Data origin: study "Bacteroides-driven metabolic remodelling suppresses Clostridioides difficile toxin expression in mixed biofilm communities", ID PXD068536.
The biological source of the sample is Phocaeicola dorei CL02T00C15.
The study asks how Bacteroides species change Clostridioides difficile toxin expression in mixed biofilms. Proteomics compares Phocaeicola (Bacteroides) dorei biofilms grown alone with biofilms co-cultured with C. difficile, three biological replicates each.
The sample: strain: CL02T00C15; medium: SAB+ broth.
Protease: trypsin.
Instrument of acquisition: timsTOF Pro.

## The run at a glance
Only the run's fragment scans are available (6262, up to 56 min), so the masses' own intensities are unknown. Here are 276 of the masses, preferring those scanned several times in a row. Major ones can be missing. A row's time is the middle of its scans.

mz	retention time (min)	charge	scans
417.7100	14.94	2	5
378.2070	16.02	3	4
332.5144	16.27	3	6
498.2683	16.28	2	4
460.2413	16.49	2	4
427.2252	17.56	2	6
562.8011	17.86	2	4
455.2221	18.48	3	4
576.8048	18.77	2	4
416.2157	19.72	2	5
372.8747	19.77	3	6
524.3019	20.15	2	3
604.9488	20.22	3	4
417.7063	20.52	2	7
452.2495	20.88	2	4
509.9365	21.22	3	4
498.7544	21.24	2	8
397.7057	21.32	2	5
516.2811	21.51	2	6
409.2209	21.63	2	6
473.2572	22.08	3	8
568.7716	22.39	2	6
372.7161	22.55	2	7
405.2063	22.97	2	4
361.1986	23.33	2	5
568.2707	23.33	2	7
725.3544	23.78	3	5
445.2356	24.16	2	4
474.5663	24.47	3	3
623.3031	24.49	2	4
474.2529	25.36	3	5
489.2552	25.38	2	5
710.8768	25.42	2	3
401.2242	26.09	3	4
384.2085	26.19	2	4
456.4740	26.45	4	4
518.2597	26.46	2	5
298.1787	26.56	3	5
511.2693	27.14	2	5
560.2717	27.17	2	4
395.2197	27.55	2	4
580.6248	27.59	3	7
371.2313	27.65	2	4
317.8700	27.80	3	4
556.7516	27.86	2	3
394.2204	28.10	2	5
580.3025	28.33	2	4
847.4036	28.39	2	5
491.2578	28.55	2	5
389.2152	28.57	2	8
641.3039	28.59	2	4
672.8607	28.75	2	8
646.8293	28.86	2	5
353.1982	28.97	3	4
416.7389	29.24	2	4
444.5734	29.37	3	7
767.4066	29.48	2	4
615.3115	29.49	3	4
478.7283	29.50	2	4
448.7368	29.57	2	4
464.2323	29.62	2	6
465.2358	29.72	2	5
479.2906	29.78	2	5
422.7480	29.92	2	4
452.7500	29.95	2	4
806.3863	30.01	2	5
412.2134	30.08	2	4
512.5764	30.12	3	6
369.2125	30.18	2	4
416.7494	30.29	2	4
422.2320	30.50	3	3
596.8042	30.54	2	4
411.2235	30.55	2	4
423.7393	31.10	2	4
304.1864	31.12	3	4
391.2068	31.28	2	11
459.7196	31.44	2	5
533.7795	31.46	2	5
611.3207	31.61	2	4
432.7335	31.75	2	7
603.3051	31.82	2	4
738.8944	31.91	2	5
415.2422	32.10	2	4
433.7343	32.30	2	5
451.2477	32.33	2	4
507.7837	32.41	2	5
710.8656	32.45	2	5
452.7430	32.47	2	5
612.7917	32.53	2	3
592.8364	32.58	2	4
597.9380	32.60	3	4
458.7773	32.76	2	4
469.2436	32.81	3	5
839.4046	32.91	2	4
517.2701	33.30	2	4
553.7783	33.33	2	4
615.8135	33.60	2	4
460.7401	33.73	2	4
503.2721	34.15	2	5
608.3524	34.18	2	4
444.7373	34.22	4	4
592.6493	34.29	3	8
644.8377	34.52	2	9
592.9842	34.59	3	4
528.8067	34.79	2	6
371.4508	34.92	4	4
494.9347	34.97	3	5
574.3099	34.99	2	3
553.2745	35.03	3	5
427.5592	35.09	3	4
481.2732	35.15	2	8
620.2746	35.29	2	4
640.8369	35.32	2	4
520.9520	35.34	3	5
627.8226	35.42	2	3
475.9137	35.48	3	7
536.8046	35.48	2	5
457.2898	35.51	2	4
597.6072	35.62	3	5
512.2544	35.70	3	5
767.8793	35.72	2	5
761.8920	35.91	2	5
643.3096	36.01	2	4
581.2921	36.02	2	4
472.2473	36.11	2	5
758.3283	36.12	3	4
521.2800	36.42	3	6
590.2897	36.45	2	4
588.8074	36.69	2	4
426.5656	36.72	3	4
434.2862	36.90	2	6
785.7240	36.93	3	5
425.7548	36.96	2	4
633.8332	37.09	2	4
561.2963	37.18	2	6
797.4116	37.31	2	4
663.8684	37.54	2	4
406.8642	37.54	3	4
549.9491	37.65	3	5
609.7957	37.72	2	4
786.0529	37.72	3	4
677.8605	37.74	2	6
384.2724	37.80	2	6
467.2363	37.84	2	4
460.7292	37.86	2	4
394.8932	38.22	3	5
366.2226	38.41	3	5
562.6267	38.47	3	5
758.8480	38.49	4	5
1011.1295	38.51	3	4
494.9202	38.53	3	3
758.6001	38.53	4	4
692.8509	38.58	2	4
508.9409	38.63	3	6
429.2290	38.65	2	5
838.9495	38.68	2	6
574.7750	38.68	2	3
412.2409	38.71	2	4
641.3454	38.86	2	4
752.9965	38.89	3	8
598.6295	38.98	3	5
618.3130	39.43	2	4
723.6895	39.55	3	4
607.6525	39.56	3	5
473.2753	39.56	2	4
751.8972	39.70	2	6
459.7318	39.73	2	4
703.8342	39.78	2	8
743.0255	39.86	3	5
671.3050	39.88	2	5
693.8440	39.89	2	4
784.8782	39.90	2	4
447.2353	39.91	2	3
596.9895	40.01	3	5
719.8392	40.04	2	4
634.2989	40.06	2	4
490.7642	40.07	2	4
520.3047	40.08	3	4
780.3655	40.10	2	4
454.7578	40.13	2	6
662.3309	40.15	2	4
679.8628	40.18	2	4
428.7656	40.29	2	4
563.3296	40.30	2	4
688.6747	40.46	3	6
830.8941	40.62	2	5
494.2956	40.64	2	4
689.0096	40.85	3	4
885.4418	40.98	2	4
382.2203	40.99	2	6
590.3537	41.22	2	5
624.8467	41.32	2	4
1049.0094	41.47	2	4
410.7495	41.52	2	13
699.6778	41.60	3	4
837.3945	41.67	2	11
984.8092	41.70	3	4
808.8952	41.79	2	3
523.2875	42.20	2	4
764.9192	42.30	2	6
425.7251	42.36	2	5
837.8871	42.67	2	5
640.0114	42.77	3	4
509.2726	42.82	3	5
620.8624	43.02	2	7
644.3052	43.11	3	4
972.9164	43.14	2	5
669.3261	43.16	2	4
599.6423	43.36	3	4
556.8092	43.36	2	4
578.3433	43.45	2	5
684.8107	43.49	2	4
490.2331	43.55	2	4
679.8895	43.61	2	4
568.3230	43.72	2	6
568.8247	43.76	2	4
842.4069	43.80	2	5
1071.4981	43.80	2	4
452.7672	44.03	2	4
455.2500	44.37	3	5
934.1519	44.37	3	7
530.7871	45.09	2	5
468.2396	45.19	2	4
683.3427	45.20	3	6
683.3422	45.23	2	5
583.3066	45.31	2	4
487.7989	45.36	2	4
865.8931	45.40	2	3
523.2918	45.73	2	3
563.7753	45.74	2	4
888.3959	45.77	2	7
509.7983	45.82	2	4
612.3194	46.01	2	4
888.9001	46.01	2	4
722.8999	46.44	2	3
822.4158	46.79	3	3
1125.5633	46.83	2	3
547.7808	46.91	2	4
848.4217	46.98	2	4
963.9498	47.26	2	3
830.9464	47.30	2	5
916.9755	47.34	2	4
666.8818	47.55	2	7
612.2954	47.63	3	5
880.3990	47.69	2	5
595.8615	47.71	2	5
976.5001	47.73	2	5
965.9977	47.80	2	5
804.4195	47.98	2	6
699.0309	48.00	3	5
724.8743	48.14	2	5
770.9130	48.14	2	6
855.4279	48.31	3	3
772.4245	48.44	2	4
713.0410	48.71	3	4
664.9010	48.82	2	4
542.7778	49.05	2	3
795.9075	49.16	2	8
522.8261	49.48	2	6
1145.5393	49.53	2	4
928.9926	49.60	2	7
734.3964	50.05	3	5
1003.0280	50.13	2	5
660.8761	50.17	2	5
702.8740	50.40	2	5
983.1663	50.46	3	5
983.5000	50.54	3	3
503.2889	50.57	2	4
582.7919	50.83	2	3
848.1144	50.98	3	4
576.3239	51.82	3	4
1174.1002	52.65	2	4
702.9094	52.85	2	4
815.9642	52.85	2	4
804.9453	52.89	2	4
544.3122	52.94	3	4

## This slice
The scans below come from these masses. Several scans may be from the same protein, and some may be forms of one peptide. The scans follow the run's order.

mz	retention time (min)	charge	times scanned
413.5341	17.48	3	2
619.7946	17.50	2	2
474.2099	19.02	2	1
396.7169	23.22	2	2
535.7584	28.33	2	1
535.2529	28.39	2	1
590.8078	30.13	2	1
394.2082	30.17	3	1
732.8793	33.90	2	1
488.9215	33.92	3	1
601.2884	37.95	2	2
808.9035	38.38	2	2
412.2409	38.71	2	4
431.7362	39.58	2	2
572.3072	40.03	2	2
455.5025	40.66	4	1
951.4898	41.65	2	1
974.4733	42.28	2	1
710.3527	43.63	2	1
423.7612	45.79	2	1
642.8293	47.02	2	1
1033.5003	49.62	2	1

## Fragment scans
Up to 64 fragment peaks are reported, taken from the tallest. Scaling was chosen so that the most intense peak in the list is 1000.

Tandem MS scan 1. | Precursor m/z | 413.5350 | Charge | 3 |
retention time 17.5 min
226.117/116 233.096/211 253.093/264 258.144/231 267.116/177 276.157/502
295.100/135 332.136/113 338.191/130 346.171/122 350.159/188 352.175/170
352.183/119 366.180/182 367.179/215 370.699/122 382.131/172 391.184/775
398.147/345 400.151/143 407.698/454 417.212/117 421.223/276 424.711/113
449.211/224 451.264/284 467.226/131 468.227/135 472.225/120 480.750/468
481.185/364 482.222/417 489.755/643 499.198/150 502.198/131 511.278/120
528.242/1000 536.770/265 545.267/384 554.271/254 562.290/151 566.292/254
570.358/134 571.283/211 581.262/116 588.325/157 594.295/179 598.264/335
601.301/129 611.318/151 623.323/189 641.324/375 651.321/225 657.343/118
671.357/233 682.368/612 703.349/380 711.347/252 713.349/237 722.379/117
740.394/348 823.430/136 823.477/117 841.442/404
Identified fragments: 276.157: y2 +EK, 391.184: y3 +D, 528.242: y4 +H, 641.324: y5 +I, 740.394: y6 +V, 370.699: y6²⁺, 841.442: y7 +T, 421.223: y7²⁺, 489.755: y8²⁺ +H, 554.271: y9²⁺ +E, 398.147: b3 +MEH, 499.198: b4 +T, 598.264: b5 +V, 711.347: b6 +I, 424.711: b7²⁺ +H, 482.222: b8²⁺ +D, 258.144: y2-H2O, 623.323: y5-H2O, 722.379: y6-H2O, 823.430: y7-H2O, 480.750: y8-H2O²⁺, 545.267: y9-H2O²⁺, 481.185: b4-H2O, 233.096: a2, 253.093: internal HD, 366.180: internal IHD, 451.264: internal HTVI, 467.226: internal EHTV
Candidate sequences:
1) MEHTVIHDEK: secure
Protein: N-acetyltransferase (CE91St7_24240, A0A076J4V4)

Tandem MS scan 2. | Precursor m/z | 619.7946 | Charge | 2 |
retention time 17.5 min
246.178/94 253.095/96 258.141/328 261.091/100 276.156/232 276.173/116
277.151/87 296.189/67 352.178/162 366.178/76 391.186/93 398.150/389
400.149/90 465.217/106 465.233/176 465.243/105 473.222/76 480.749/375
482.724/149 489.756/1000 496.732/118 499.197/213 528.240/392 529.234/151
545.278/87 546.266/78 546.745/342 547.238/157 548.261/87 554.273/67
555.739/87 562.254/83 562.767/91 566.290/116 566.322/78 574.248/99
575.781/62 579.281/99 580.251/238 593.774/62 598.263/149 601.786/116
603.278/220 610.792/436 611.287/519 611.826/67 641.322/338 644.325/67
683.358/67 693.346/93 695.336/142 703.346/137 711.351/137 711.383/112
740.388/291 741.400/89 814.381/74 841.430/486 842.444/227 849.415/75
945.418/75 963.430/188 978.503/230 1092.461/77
Same neutral mass as scan 1, in a different charge state and at about the same time. Shared peaks include that scan's y2, y3, y4, y5, y6, y7, y8²⁺ and y9²⁺.
Identified fragments: 276.156: y2 +EK, 391.186: y3 +D, 528.240: y4 +H, 641.322: y5 +I, 740.388: y6 +V, 841.430: y7 +T, 978.503: y8 +H, 489.756: y8²⁺, 554.273: y9²⁺ +E, 261.091: b2 +ME, 398.150: b3 +H, 499.197: b4 +T, 598.263: b5 +V, 711.351: b6 +I, 963.430: b8 +HD, 1092.461: b9 +E, 546.745: b9²⁺, 258.141: y2-H2O, 480.749: y8-H2O²⁺, 545.278: y9-H2O²⁺, 580.251: b5-H2O, 693.346: b6-H2O, 945.418: b8-H2O, 473.222: b8-H2O²⁺, 683.358: a6, 610.792: parent-H2O²⁺, 611.287: parent-NH3²⁺, 253.095: internal HD, 366.178: internal IHD, 465.243: internal VIHD
Candidate sequences:
1) MEHTVIHDEK: secure
Protein: N-acetyltransferase (CE91St7_24240, A0A076J4V4)

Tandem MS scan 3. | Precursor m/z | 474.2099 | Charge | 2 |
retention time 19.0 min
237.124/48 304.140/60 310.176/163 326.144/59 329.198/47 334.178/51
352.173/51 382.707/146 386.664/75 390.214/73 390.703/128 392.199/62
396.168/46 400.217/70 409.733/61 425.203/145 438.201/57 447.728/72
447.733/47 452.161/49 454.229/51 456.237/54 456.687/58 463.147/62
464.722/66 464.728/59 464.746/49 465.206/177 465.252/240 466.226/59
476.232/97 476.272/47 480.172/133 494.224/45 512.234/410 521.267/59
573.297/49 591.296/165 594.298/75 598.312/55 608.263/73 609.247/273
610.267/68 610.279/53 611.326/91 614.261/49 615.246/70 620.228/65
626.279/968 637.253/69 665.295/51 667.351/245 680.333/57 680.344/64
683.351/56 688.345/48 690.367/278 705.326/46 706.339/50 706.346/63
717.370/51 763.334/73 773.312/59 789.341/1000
Identified fragments: 310.176: y2 +YK, 425.203: y3 +D, 512.234: y4 +S, 626.279: y5 +N, 789.341: y6 +Y, 494.224: y4-H2O, 608.263: y5-H2O, 609.247: y5-NH3, 386.664: y6-NH3²⁺, 620.228: b6-H2O, 465.206: parent-H2O²⁺, 480.172: internal YNSD
Candidate sequences:
1) GTYNSDYK: secure
Protein: DUF4595 domain-containing protein (E1I98_18040, A0A4R4GCP0)

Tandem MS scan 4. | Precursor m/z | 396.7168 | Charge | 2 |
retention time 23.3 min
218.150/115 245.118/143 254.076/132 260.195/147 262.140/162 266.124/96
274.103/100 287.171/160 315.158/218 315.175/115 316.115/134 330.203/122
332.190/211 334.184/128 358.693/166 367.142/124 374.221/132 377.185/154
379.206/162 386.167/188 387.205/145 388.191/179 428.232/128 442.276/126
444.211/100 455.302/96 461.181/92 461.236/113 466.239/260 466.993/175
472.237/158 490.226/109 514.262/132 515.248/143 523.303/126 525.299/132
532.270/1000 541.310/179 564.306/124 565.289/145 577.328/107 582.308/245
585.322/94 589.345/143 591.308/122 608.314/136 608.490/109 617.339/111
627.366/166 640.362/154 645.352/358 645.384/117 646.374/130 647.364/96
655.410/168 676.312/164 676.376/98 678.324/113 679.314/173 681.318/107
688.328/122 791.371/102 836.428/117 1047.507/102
Identified fragments: 218.150: y2 +AK, 532.270: y5 +AEN, 645.352: y6 +L, 332.190: b3 +FLA, 461.236: b4 +E, 444.211: y4-NH3, 514.262: y5-H2O, 515.248: y5-NH3, 386.167: internal AENA
Candidate sequences:
1) FLAENAK: secure
Protein: Peptidyl-prolyl cis-trans isomerase (FSA04_17725, A0A5C6KBL2)

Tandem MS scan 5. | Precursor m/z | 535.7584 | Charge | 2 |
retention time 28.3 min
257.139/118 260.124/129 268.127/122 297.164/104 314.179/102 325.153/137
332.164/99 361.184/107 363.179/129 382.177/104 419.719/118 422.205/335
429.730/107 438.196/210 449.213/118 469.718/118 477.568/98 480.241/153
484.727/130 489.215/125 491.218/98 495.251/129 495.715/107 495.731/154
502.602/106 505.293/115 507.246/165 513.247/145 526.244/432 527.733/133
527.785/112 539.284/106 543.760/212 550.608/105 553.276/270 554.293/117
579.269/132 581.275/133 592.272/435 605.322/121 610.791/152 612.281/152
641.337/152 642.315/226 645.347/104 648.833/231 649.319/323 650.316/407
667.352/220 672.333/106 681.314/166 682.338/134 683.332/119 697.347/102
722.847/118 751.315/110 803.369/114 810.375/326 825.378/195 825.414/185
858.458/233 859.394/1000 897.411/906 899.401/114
Identified fragments: 553.276: y4, 810.375: y6 +EQ, 897.411: y7 +S, 449.213: y7²⁺, 484.727: y8²⁺ +A, 260.124: b3 +TAS, 526.244: parent-H2O²⁺
Candidate sequences:
1) TASEQYGWK with an M+1 precursor: probable
Protein: 6-phosphogluconate dehydrogenase, decarboxylating (gnd, A0A4R4GHJ3)

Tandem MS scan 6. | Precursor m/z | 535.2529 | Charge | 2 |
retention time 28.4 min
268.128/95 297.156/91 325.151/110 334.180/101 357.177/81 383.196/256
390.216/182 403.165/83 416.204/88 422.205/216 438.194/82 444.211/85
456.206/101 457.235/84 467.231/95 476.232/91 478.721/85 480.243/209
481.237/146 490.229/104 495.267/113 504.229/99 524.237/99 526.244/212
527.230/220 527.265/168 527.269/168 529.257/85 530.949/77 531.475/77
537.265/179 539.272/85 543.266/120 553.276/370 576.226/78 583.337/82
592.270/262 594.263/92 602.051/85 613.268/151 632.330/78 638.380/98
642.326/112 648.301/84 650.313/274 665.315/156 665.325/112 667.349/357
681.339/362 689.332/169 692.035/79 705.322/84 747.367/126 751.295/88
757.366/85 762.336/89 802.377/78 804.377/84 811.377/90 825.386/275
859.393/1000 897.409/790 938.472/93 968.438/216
Identified fragments: 390.216: y3 +GWK, 553.276: y4 +Y, 681.339: y5 +Q, 897.409: y7 +SE, 968.438: y8 +A, 526.244: parent-H2O²⁺
Candidate sequences:
1) TASEQYGWK: secure
Protein: 6-phosphogluconate dehydrogenase, decarboxylating (gnd, A0A4R4GHJ3)

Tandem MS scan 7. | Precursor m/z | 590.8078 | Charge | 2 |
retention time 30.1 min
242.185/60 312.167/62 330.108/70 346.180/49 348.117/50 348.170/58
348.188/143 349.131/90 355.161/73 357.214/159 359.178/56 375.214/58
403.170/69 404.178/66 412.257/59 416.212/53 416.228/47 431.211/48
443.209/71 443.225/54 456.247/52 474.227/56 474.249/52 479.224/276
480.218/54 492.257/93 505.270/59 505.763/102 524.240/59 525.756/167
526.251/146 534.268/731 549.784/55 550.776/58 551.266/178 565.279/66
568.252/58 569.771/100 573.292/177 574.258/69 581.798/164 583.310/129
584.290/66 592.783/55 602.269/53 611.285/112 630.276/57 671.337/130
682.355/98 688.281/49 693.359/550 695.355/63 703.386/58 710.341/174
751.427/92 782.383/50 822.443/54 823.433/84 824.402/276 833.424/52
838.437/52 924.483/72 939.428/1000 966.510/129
Identified fragments: 348.188: y4, 479.224: y5 +M, 693.359: y7 +TL, 824.402: y8 +M, 939.428: y9 +D, 534.268: y10²⁺ +K, 242.185: b2 +LK, 357.214: b3 +D, 833.424: b7, 525.756: y10-NH3²⁺, 581.798: parent-H2O²⁺, 346.180: internal MTL
Candidate sequences:
1) LKDMTLMGGSK: secure
Protein: DUF4595 domain-containing protein (E1I98_18040, A0A4R4GCP0)

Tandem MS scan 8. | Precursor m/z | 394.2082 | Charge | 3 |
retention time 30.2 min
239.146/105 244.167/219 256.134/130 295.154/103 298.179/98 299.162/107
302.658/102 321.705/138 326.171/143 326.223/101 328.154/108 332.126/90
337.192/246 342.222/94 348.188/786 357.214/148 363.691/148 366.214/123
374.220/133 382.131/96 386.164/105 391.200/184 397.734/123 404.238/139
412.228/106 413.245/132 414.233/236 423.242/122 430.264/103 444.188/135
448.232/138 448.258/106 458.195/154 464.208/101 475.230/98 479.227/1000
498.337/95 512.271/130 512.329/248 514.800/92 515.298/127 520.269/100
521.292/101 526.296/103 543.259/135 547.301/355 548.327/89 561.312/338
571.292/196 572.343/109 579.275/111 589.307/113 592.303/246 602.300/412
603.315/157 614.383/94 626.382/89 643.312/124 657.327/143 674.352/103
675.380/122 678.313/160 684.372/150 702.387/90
The same neutral mass as scan 7, in a different charge state and at about the same time. The peaks in common include scan 7's b3, y4 and y5.
Identified fragments: 348.188: y4, 479.227: y5 +M, 592.303: y6 +L, 357.214: b3 +LKD, 589.307: b5 +MT, 295.154: b5²⁺, 702.387: b6 +L, 571.292: b5-H2O, 684.372: b6-H2O
Candidate sequences:
1) LKDMTLMGGSK: probable
Protein: DUF4595 domain-containing protein (E1I98_18040, A0A4R4GCP0)

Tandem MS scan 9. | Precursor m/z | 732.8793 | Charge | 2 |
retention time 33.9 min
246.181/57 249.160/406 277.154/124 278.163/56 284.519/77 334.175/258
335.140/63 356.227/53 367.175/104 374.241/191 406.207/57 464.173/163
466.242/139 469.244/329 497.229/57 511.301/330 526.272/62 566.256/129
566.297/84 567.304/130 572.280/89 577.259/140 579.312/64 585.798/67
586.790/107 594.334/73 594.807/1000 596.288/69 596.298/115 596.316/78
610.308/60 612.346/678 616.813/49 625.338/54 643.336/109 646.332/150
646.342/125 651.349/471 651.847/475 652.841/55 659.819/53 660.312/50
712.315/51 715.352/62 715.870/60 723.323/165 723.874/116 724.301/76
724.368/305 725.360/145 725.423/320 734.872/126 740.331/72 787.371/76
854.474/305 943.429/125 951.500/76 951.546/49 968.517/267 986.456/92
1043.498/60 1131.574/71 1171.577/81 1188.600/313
Identified fragments: 246.181: y2 +VK, 374.241: y3 +Q, 511.301: y4 +H, 612.346: y5 +T, 725.423: y6 +I, 854.474: y7 +E, 968.517: y8 +N, 1131.574: y9 +Y, 566.297: y9²⁺, 1188.600: y10 +G, 594.807: y10²⁺, 651.349: y11²⁺ +L, 277.154: b2 +YL, 334.175: b3 +G, 740.331: b6 +YNE, 659.819: b11²⁺, 356.227: y3-H2O, 594.334: y5-H2O, 951.500: y8-NH3, 1171.577: y10-NH3, 585.798: y10-H2O²⁺, 249.160: a2, 723.874: parent-H2O²⁺, 724.368: parent-NH3²⁺, 367.175: internal THQ, 466.242: internal THQV, 651.847: y11²⁺ 13C
Candidate sequences:
1) YLGYNEITHQVK: secure
Protein: TonB-dependent receptor (FSA04_01350, A0A5C6LHY5)

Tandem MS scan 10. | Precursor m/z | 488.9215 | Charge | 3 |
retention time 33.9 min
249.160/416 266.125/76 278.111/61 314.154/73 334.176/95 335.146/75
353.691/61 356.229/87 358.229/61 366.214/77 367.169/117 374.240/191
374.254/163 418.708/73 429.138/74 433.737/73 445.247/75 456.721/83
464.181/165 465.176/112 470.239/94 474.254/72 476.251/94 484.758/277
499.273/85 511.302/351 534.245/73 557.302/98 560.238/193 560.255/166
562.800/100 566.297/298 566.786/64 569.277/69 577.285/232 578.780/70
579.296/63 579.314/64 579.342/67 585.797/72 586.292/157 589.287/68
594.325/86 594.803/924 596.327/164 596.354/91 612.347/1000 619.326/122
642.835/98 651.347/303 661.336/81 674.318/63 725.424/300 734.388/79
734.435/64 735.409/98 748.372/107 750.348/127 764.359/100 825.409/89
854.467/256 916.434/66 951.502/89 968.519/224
The same neutral mass as scan 9, in a different charge state and at about the same time. Recurring here: scan 9's y4, y5, y6, y7, y8, y9²⁺, y10²⁺ and y11²⁺.
Identified fragments: 374.240: y3 +QVK, 511.302: y4 +H, 612.347: y5 +T, 725.424: y6 +I, 854.467: y7 +E, 968.519: y8 +N, 484.758: y8²⁺, 566.297: y9²⁺ +Y, 594.803: y10²⁺ +G, 651.347: y11²⁺ +L, 334.176: b3 +YLG, 356.229: y3-H2O, 951.502: y8-NH3, 476.251: y8-NH3²⁺, 585.797: y10-H2O²⁺, 586.292: y10-NH3²⁺, 642.835: y11-NH3²⁺, 249.160: a2, 266.125: internal HQ, 278.111: internal YN, 464.181: internal GYNE
Candidate sequences:
1) YLGYNEITHQVK: secure
Protein: TonB-dependent receptor (FSA04_01350, A0A5C6LHY5)

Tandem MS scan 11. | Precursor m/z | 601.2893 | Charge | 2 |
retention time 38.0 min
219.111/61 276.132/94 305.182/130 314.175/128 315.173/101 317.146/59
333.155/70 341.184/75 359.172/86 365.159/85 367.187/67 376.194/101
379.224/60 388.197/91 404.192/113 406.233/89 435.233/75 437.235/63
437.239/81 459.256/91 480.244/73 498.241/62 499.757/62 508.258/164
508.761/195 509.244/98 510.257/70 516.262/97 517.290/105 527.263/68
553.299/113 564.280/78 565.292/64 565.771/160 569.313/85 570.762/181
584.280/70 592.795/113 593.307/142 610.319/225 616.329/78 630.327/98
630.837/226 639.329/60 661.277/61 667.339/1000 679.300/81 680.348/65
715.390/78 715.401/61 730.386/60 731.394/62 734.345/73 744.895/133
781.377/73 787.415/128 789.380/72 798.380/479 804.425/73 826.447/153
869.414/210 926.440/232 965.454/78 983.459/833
Identified fragments: 305.182: y3 +TGK, 406.233: y4 +T, 553.299: y5 +F, 610.319: y6 +G, 667.339: y7 +G, 798.380: y8 +M, 869.414: y9 +A, 926.440: y10 +G, 983.459: y11 +G, 565.771: y12²⁺ +F, 219.111: b2 +AF, 276.132: b3 +G, 333.155: b4 +G, 404.192: b5 +A, 965.454: y11-H2O, 376.194: a5
Candidate sequences:
1) AFGGAMGGFTTGK: secure
Protein: 2-amino-3-ketobutyrate coenzyme A ligase (kbl, A0A4R4GBE8)

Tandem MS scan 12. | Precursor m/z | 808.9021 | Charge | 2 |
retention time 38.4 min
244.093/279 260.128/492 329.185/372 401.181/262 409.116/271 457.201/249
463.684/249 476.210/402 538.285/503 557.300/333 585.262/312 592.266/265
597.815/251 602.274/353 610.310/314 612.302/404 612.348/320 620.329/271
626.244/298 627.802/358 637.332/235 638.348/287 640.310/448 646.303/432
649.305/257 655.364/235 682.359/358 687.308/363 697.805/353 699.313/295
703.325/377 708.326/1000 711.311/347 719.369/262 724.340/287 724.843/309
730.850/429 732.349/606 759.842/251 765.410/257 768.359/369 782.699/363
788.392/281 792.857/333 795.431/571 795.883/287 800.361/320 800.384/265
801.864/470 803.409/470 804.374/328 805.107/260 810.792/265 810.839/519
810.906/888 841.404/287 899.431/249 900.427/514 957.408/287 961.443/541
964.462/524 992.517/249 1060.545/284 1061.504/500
Identified fragments: no assignments
Candidate sequences: none found

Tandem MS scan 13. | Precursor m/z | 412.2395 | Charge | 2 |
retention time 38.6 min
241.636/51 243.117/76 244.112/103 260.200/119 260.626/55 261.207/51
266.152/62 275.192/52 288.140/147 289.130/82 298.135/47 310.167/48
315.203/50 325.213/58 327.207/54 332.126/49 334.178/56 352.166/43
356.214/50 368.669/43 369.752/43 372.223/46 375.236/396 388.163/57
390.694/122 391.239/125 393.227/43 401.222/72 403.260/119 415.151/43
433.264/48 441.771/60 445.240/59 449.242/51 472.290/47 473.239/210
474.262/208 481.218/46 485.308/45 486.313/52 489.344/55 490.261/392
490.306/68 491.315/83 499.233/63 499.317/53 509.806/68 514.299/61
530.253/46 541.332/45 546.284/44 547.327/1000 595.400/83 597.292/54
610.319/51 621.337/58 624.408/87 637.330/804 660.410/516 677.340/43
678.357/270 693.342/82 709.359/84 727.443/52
Identified fragments: 260.200: y2 +LK, 391.239: y3 +M, 490.306: y4 +V, 547.327: y5 +G, 660.410: y6 +I, 334.178: b3 +YIG, 546.284: b5-H2O, 288.140: internal GVM, 401.222: internal IGVM
Candidate sequences:
1) YIGVMLK: secure
Protein: 6-phosphogluconate dehydrogenase, decarboxylating (gnd, A0A4R4GHJ3)

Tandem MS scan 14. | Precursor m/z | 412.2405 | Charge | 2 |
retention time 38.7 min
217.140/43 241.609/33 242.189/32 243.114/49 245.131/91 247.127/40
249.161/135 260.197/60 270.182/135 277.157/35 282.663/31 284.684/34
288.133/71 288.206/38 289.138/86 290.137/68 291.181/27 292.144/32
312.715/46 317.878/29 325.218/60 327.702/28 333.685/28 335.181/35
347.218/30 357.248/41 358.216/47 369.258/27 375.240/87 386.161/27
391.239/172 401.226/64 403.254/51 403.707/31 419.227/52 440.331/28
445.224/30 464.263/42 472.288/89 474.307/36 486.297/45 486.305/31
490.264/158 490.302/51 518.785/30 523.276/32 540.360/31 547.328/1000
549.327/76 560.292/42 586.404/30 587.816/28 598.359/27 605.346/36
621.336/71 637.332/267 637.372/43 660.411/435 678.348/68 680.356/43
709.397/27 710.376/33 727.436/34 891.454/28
Same precursor as scan 13 and at about the same time. The peaks in common include scan 13's y2, y3, y4, y5 and y6.
Identified fragments: 260.197: y2 +LK, 391.239: y3 +M, 490.302: y4 +V, 547.328: y5 +G, 660.411: y6 +I, 277.157: b2 +YI, 242.189: y2-H2O, 249.161: a2, 270.182: internal IGV, 401.226: internal IGVM
Candidate sequences:
1) YIGVMLK: secure
Protein: 6-phosphogluconate dehydrogenase, decarboxylating (gnd, A0A4R4GHJ3)

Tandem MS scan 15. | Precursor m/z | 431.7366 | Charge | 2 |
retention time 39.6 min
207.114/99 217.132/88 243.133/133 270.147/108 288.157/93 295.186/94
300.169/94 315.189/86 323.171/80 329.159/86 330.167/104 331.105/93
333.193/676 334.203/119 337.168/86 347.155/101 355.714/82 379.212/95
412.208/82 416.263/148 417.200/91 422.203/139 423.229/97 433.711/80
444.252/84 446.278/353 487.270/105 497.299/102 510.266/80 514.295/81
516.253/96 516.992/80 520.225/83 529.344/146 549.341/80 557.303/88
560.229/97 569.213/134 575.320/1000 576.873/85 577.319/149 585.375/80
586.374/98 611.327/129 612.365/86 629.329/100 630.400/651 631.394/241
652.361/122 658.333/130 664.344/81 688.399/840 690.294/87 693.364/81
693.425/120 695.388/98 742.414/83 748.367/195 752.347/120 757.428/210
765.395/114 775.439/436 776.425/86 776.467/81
Identified fragments: 333.193: y2 +WK, 446.278: y3 +I, 575.320: y4 +E, 688.399: y5 +L, 775.439: y6 +S, 288.157: b3 +SSL, 417.200: b4 +E, 757.428: y6-H2O, 270.147: b3-H2O, 423.229: parent-NH3²⁺, 243.133: internal LE, 330.167: internal SLE
Candidate sequences:
1) SSLEIWK: secure
Protein: Small ribosomal subunit protein uS7 (rpsG, A0A076IUG9)

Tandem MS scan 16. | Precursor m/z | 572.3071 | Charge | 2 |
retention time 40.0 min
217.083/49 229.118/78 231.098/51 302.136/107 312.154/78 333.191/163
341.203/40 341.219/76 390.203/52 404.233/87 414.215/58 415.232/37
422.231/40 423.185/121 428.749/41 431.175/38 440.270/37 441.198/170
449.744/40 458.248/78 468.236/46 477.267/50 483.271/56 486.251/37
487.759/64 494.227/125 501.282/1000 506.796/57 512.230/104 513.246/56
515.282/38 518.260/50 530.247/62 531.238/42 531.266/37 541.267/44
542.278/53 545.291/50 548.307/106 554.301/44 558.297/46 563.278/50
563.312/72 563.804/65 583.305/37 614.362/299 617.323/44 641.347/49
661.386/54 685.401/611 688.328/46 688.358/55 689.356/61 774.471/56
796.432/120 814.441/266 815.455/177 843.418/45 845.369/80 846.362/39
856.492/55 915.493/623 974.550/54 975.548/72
Identified fragments: 333.191: y2 +WK, 404.233: y3 +A, 501.282: y4 +P, 614.362: y5 +L, 685.401: y6 +A, 814.441: y7 +E, 915.493: y8 +T, 458.248: y8²⁺, 229.118: b2 +EV, 530.247: b5 +TEA, 483.271: y4-H2O, 796.432: y7-H2O, 449.744: y8-NH3²⁺, 312.154: b3-H2O, 441.198: b4-H2O, 512.230: b5-H2O, 231.098: internal TE, 302.136: internal TEA
Candidate sequences:
1) EVTEALPAWK: secure
Protein: 6-phosphogluconate dehydrogenase, decarboxylating (gnd, A0A4R4GHJ3)

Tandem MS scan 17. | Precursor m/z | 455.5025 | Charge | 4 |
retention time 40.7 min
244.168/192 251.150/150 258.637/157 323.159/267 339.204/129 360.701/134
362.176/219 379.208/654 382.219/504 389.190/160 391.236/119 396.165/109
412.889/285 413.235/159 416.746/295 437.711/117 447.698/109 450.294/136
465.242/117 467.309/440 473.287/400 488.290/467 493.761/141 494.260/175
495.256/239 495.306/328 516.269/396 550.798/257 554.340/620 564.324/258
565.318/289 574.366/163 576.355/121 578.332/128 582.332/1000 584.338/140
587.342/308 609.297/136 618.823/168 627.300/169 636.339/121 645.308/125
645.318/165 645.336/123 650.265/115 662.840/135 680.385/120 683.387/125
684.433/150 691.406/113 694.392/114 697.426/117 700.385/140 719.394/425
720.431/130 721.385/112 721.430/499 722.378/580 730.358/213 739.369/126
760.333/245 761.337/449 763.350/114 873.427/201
Identified fragments: 379.208: y3 +FGR, 516.269: y4 +H, 258.637: y4²⁺, 645.308: y5 +E, 323.159: y5²⁺, 760.333: y6 +D, 873.427: y7 +L, 493.761: y8²⁺ +L, 618.823: y10²⁺ +HL, 412.889: y10³⁺, 382.219: b4, 495.306: b5 +L, 582.332: b6 +S, 719.394: b7 +H, 416.746: b8²⁺ +L, 473.287: b9²⁺ +L, 587.342: b11²⁺ +LD, 362.176: y3-NH3, 627.300: y5-H2O, 564.324: b6-H2O, 565.318: b6-NH3, 578.332: b11-H2O²⁺, 467.309: a5, 554.340: a6, 251.150: internal HL, 339.204: internal APGL, 494.260: y8²⁺ 13C, 761.337: y6 13C
Candidate sequences:
1) RAPGLSHLLLDEHFGR with an M+1 precursor: secure
Protein: 6-phosphogluconate dehydrogenase, decarboxylating (gnd, A0A4R4GHJ3)

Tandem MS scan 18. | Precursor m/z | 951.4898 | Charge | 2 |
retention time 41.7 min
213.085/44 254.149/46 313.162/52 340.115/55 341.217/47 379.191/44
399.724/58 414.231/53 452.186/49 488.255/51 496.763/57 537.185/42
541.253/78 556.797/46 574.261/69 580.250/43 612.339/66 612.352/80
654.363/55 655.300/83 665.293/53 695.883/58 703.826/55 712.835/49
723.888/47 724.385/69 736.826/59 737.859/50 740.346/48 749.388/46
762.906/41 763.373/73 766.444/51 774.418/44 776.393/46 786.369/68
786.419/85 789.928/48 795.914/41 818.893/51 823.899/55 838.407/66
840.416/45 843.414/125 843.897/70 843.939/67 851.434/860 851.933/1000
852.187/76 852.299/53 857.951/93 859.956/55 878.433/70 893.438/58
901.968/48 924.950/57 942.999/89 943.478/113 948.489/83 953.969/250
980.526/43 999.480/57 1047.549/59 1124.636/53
Identified fragments: 948.489: y8, 1047.549: y9 +V, 851.434: y15²⁺, 612.339: b6, 838.407: b8-NH3, 763.373: b14-NH3²⁺, 254.149: internal VPG, 655.300: internal PGKEEN, 851.933: y15²⁺ 13C
Candidate sequences:
1) TVPGKEENVVDNFIANR: probable
Protein: 6-phosphogluconate dehydrogenase, decarboxylating (gnd, A0A4R4GHJ3)

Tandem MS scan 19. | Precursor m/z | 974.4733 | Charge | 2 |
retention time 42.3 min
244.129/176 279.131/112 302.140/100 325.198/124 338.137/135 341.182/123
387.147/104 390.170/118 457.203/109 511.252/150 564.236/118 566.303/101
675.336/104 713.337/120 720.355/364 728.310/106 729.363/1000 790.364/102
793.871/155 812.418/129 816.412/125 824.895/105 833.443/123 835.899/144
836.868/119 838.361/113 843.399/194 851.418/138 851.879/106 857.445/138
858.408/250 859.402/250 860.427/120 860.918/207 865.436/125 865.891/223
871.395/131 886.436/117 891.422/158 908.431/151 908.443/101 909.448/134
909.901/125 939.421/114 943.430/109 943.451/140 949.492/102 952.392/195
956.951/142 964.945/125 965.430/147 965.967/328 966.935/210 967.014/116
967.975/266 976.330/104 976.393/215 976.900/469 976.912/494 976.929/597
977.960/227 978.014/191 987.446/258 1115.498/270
Identified fragments: 729.363: y7, 858.408: y8 +E, 987.446: y9 +E, 1115.498: y10 +Q, 860.427: y15²⁺, 720.355: b6, 833.443: b7 +L, 851.418: y15-H2O²⁺, 816.412: b7-NH3, 965.967: parent-NH3²⁺
Candidate sequences:
1) IDYNTLLQEEPGNNTAR: probable
Protein: Tetratricopeptide repeat protein (F2Z07_05060, A0A5C6KP07)

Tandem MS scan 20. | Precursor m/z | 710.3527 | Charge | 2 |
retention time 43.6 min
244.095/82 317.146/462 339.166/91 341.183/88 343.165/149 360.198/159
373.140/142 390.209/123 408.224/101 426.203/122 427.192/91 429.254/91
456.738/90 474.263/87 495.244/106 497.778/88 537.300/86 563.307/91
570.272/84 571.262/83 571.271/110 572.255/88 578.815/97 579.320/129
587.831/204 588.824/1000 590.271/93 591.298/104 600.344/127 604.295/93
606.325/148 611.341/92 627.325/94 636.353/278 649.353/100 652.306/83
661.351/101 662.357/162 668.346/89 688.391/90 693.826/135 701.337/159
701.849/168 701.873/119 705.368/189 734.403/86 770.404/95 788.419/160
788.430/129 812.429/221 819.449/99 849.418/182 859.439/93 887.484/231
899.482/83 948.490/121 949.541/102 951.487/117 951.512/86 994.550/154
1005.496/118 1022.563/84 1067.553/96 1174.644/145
Identified fragments: 360.198: y3 +ANR, 734.403: y6 +NFI, 849.418: y7 +D, 948.490: y8 +V, 373.140: b3 +EEN, 571.271: b5 +VV, 701.337: parent-H2O²⁺
Candidate sequences:
1) EENVVDNFIANR: probable
Protein: 6-phosphogluconate dehydrogenase, decarboxylating (gnd, A0A4R4GHJ3)

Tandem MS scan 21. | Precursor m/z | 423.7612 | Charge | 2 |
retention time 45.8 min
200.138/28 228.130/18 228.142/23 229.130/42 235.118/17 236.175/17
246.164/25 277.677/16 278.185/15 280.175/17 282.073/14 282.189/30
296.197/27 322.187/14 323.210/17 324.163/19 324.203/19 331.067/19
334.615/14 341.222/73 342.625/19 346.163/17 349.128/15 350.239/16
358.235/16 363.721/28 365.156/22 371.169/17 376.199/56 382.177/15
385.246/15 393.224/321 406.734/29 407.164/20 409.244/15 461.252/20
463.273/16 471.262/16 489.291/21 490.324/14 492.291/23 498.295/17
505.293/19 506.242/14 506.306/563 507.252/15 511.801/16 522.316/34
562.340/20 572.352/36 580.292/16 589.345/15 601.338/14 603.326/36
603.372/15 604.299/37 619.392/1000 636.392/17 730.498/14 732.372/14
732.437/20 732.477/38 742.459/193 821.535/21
Identified fragments: 393.224: y3 +FAR, 506.306: y4 +L, 619.392: y5 +I, 732.477: y6 +L, 228.130: b2 +NL, 341.222: b3 +I, 229.130: y2-NH3, 376.199: y3-NH3, 323.210: b3-H2O, 200.138: a2
Candidate sequences:
1) NLILFAR: probable
Protein: Small ribosomal subunit protein uS7 (rpsG, A0A076IUG9)

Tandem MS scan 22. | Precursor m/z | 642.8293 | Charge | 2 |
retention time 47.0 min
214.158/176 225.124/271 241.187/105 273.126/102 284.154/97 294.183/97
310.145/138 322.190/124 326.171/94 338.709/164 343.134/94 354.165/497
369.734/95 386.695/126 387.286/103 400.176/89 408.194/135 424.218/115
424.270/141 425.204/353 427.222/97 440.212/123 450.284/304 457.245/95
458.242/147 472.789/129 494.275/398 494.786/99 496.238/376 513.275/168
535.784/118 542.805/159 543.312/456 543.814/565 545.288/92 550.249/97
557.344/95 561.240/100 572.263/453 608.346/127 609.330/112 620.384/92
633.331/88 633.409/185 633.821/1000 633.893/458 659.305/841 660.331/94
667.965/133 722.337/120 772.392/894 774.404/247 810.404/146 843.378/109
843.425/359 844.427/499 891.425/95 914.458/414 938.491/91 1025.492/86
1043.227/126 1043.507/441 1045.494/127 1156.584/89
Identified fragments: 294.183: y2 +FK, 457.245: y3 +Y, 572.263: y4 +D, 659.305: y5 +S, 772.392: y6 +I, 386.695: y6²⁺, 843.425: y7 +A, 914.458: y8 +A, 1043.507: y9 +E, 1156.584: y10 +L, 513.275: b5, 440.212: y3-NH3, 1025.492: y9-H2O, 225.124: b2-NH3, 354.165: b3-NH3, 424.218: b4-H2O, 425.204: b4-NH3, 496.238: b5-NH3, 608.346: b6-H2O, 609.330: b6-NH3, 810.404: b8-H2O, 214.158: a2, 633.821: parent-H2O²⁺
Candidate sequences:
1) QLEAAISDYFK: secure
Protein: 2-amino-3-ketobutyrate coenzyme A ligase (kbl, A0A4R4GBE8)

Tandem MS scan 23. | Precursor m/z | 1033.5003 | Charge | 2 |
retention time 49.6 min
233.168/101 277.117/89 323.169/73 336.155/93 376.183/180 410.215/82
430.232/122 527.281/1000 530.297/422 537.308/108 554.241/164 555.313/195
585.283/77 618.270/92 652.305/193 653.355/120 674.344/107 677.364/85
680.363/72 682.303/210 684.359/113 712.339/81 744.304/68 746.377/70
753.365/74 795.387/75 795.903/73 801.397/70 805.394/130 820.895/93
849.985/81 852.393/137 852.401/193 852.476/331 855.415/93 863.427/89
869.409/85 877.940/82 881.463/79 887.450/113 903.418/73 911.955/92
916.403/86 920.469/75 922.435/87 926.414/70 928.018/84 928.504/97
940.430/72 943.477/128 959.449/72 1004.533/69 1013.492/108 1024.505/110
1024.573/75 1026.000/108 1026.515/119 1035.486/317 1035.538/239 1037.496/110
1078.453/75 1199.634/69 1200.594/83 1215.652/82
Identified fragments: 554.241: y4, 682.303: y5 +Q, 795.387: y6 +L, 277.117: b2 +FE, 376.183: b3 +V, 652.305: b5 +FE, 1037.496: b9, 940.430: y7-H2O, 1024.505: parent-H2O²⁺
Candidate sequences:
1) FEVFESGQIAYLQYDEK: probable
Protein: N-acetyltransferase (CE91St7_24240, A0A076J4V4)

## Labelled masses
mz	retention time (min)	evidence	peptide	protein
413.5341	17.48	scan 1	MEHTVIHDEK	N-acetyltransferase (A0A076J4V4)
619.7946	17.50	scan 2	MEHTVIHDEK	N-acetyltransferase (A0A076J4V4)
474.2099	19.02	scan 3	GTYNSDYK	DUF4595 domain-containing protein (A0A4R4GCP0)
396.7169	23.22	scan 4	FLAENAK	Peptidyl-prolyl cis-trans isomerase (A0A5C6KBL2)
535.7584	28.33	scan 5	TASEQYGWK with an M+1 precursor	gnd
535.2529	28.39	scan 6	TASEQYGWK	gnd
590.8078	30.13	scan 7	LKDMTLMGGSK	DUF4595 domain-containing protein (A0A4R4GCP0)
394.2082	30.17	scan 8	LKDMTLMGGSK	DUF4595 domain-containing protein (A0A4R4GCP0)
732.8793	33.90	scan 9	YLGYNEITHQVK	TonB-dependent receptor (A0A5C6LHY5)
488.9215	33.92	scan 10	YLGYNEITHQVK	TonB-dependent receptor (A0A5C6LHY5)
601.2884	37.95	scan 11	AFGGAMGGFTTGK	kbl
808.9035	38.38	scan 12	unknown	-
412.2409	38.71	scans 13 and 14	YIGVMLK	gnd
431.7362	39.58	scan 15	SSLEIWK	rpsG
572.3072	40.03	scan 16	EVTEALPAWK	gnd
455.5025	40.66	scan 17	RAPGLSHLLLDEHFGR with an M+1 precursor	gnd
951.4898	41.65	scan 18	TVPGKEENVVDNFIANR	gnd
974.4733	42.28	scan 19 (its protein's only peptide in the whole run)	IDYNTLLQEEPGNNTAR	Tetratricopeptide repeat protein (A0A5C6KP07) (rests on one peptide)
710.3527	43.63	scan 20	EENVVDNFIANR	gnd
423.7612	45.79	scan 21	NLILFAR	rpsG
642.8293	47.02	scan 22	QLEAAISDYFK	kbl
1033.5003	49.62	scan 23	FEVFESGQIAYLQYDEK	N-acetyltransferase (A0A076J4V4)

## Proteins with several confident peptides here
- Scans 1, 2 and 23: 2 peptides of N-acetyltransferase (CE91St7_24240, A0A076J4V4). These scans cover residues 1-10 and 14-30 of its 92 residues.
- Scans 3, 7 and 8: 2 peptides of DUF4595 domain-containing protein (E1I98_18040, A0A4R4GCP0). These scans cover residues 164-171 and 235-245 of its 263 residues.
- Scans 5, 6, 13, 14, 16, 17, 18 and 20: 6 peptides of 6-phosphogluconate dehydrogenase, decarboxylating (gnd, A0A4R4GHJ3). These scans cover residues 35-51, 348-356, 386-411 and 413-419 of its 478 residues.
- Scans 11 and 22: 2 peptides of 2-amino-3-ketobutyrate coenzyme A ligase (kbl, A0A4R4GBE8). These scans cover residues 91-101 and 243-255 of its 396 residues.
- Scans 15 and 21: 2 peptides of Small ribosomal subunit protein uS7 (rpsG, A0A076IUG9). These scans cover residues 59-65 and 105-111 of its 158 residues.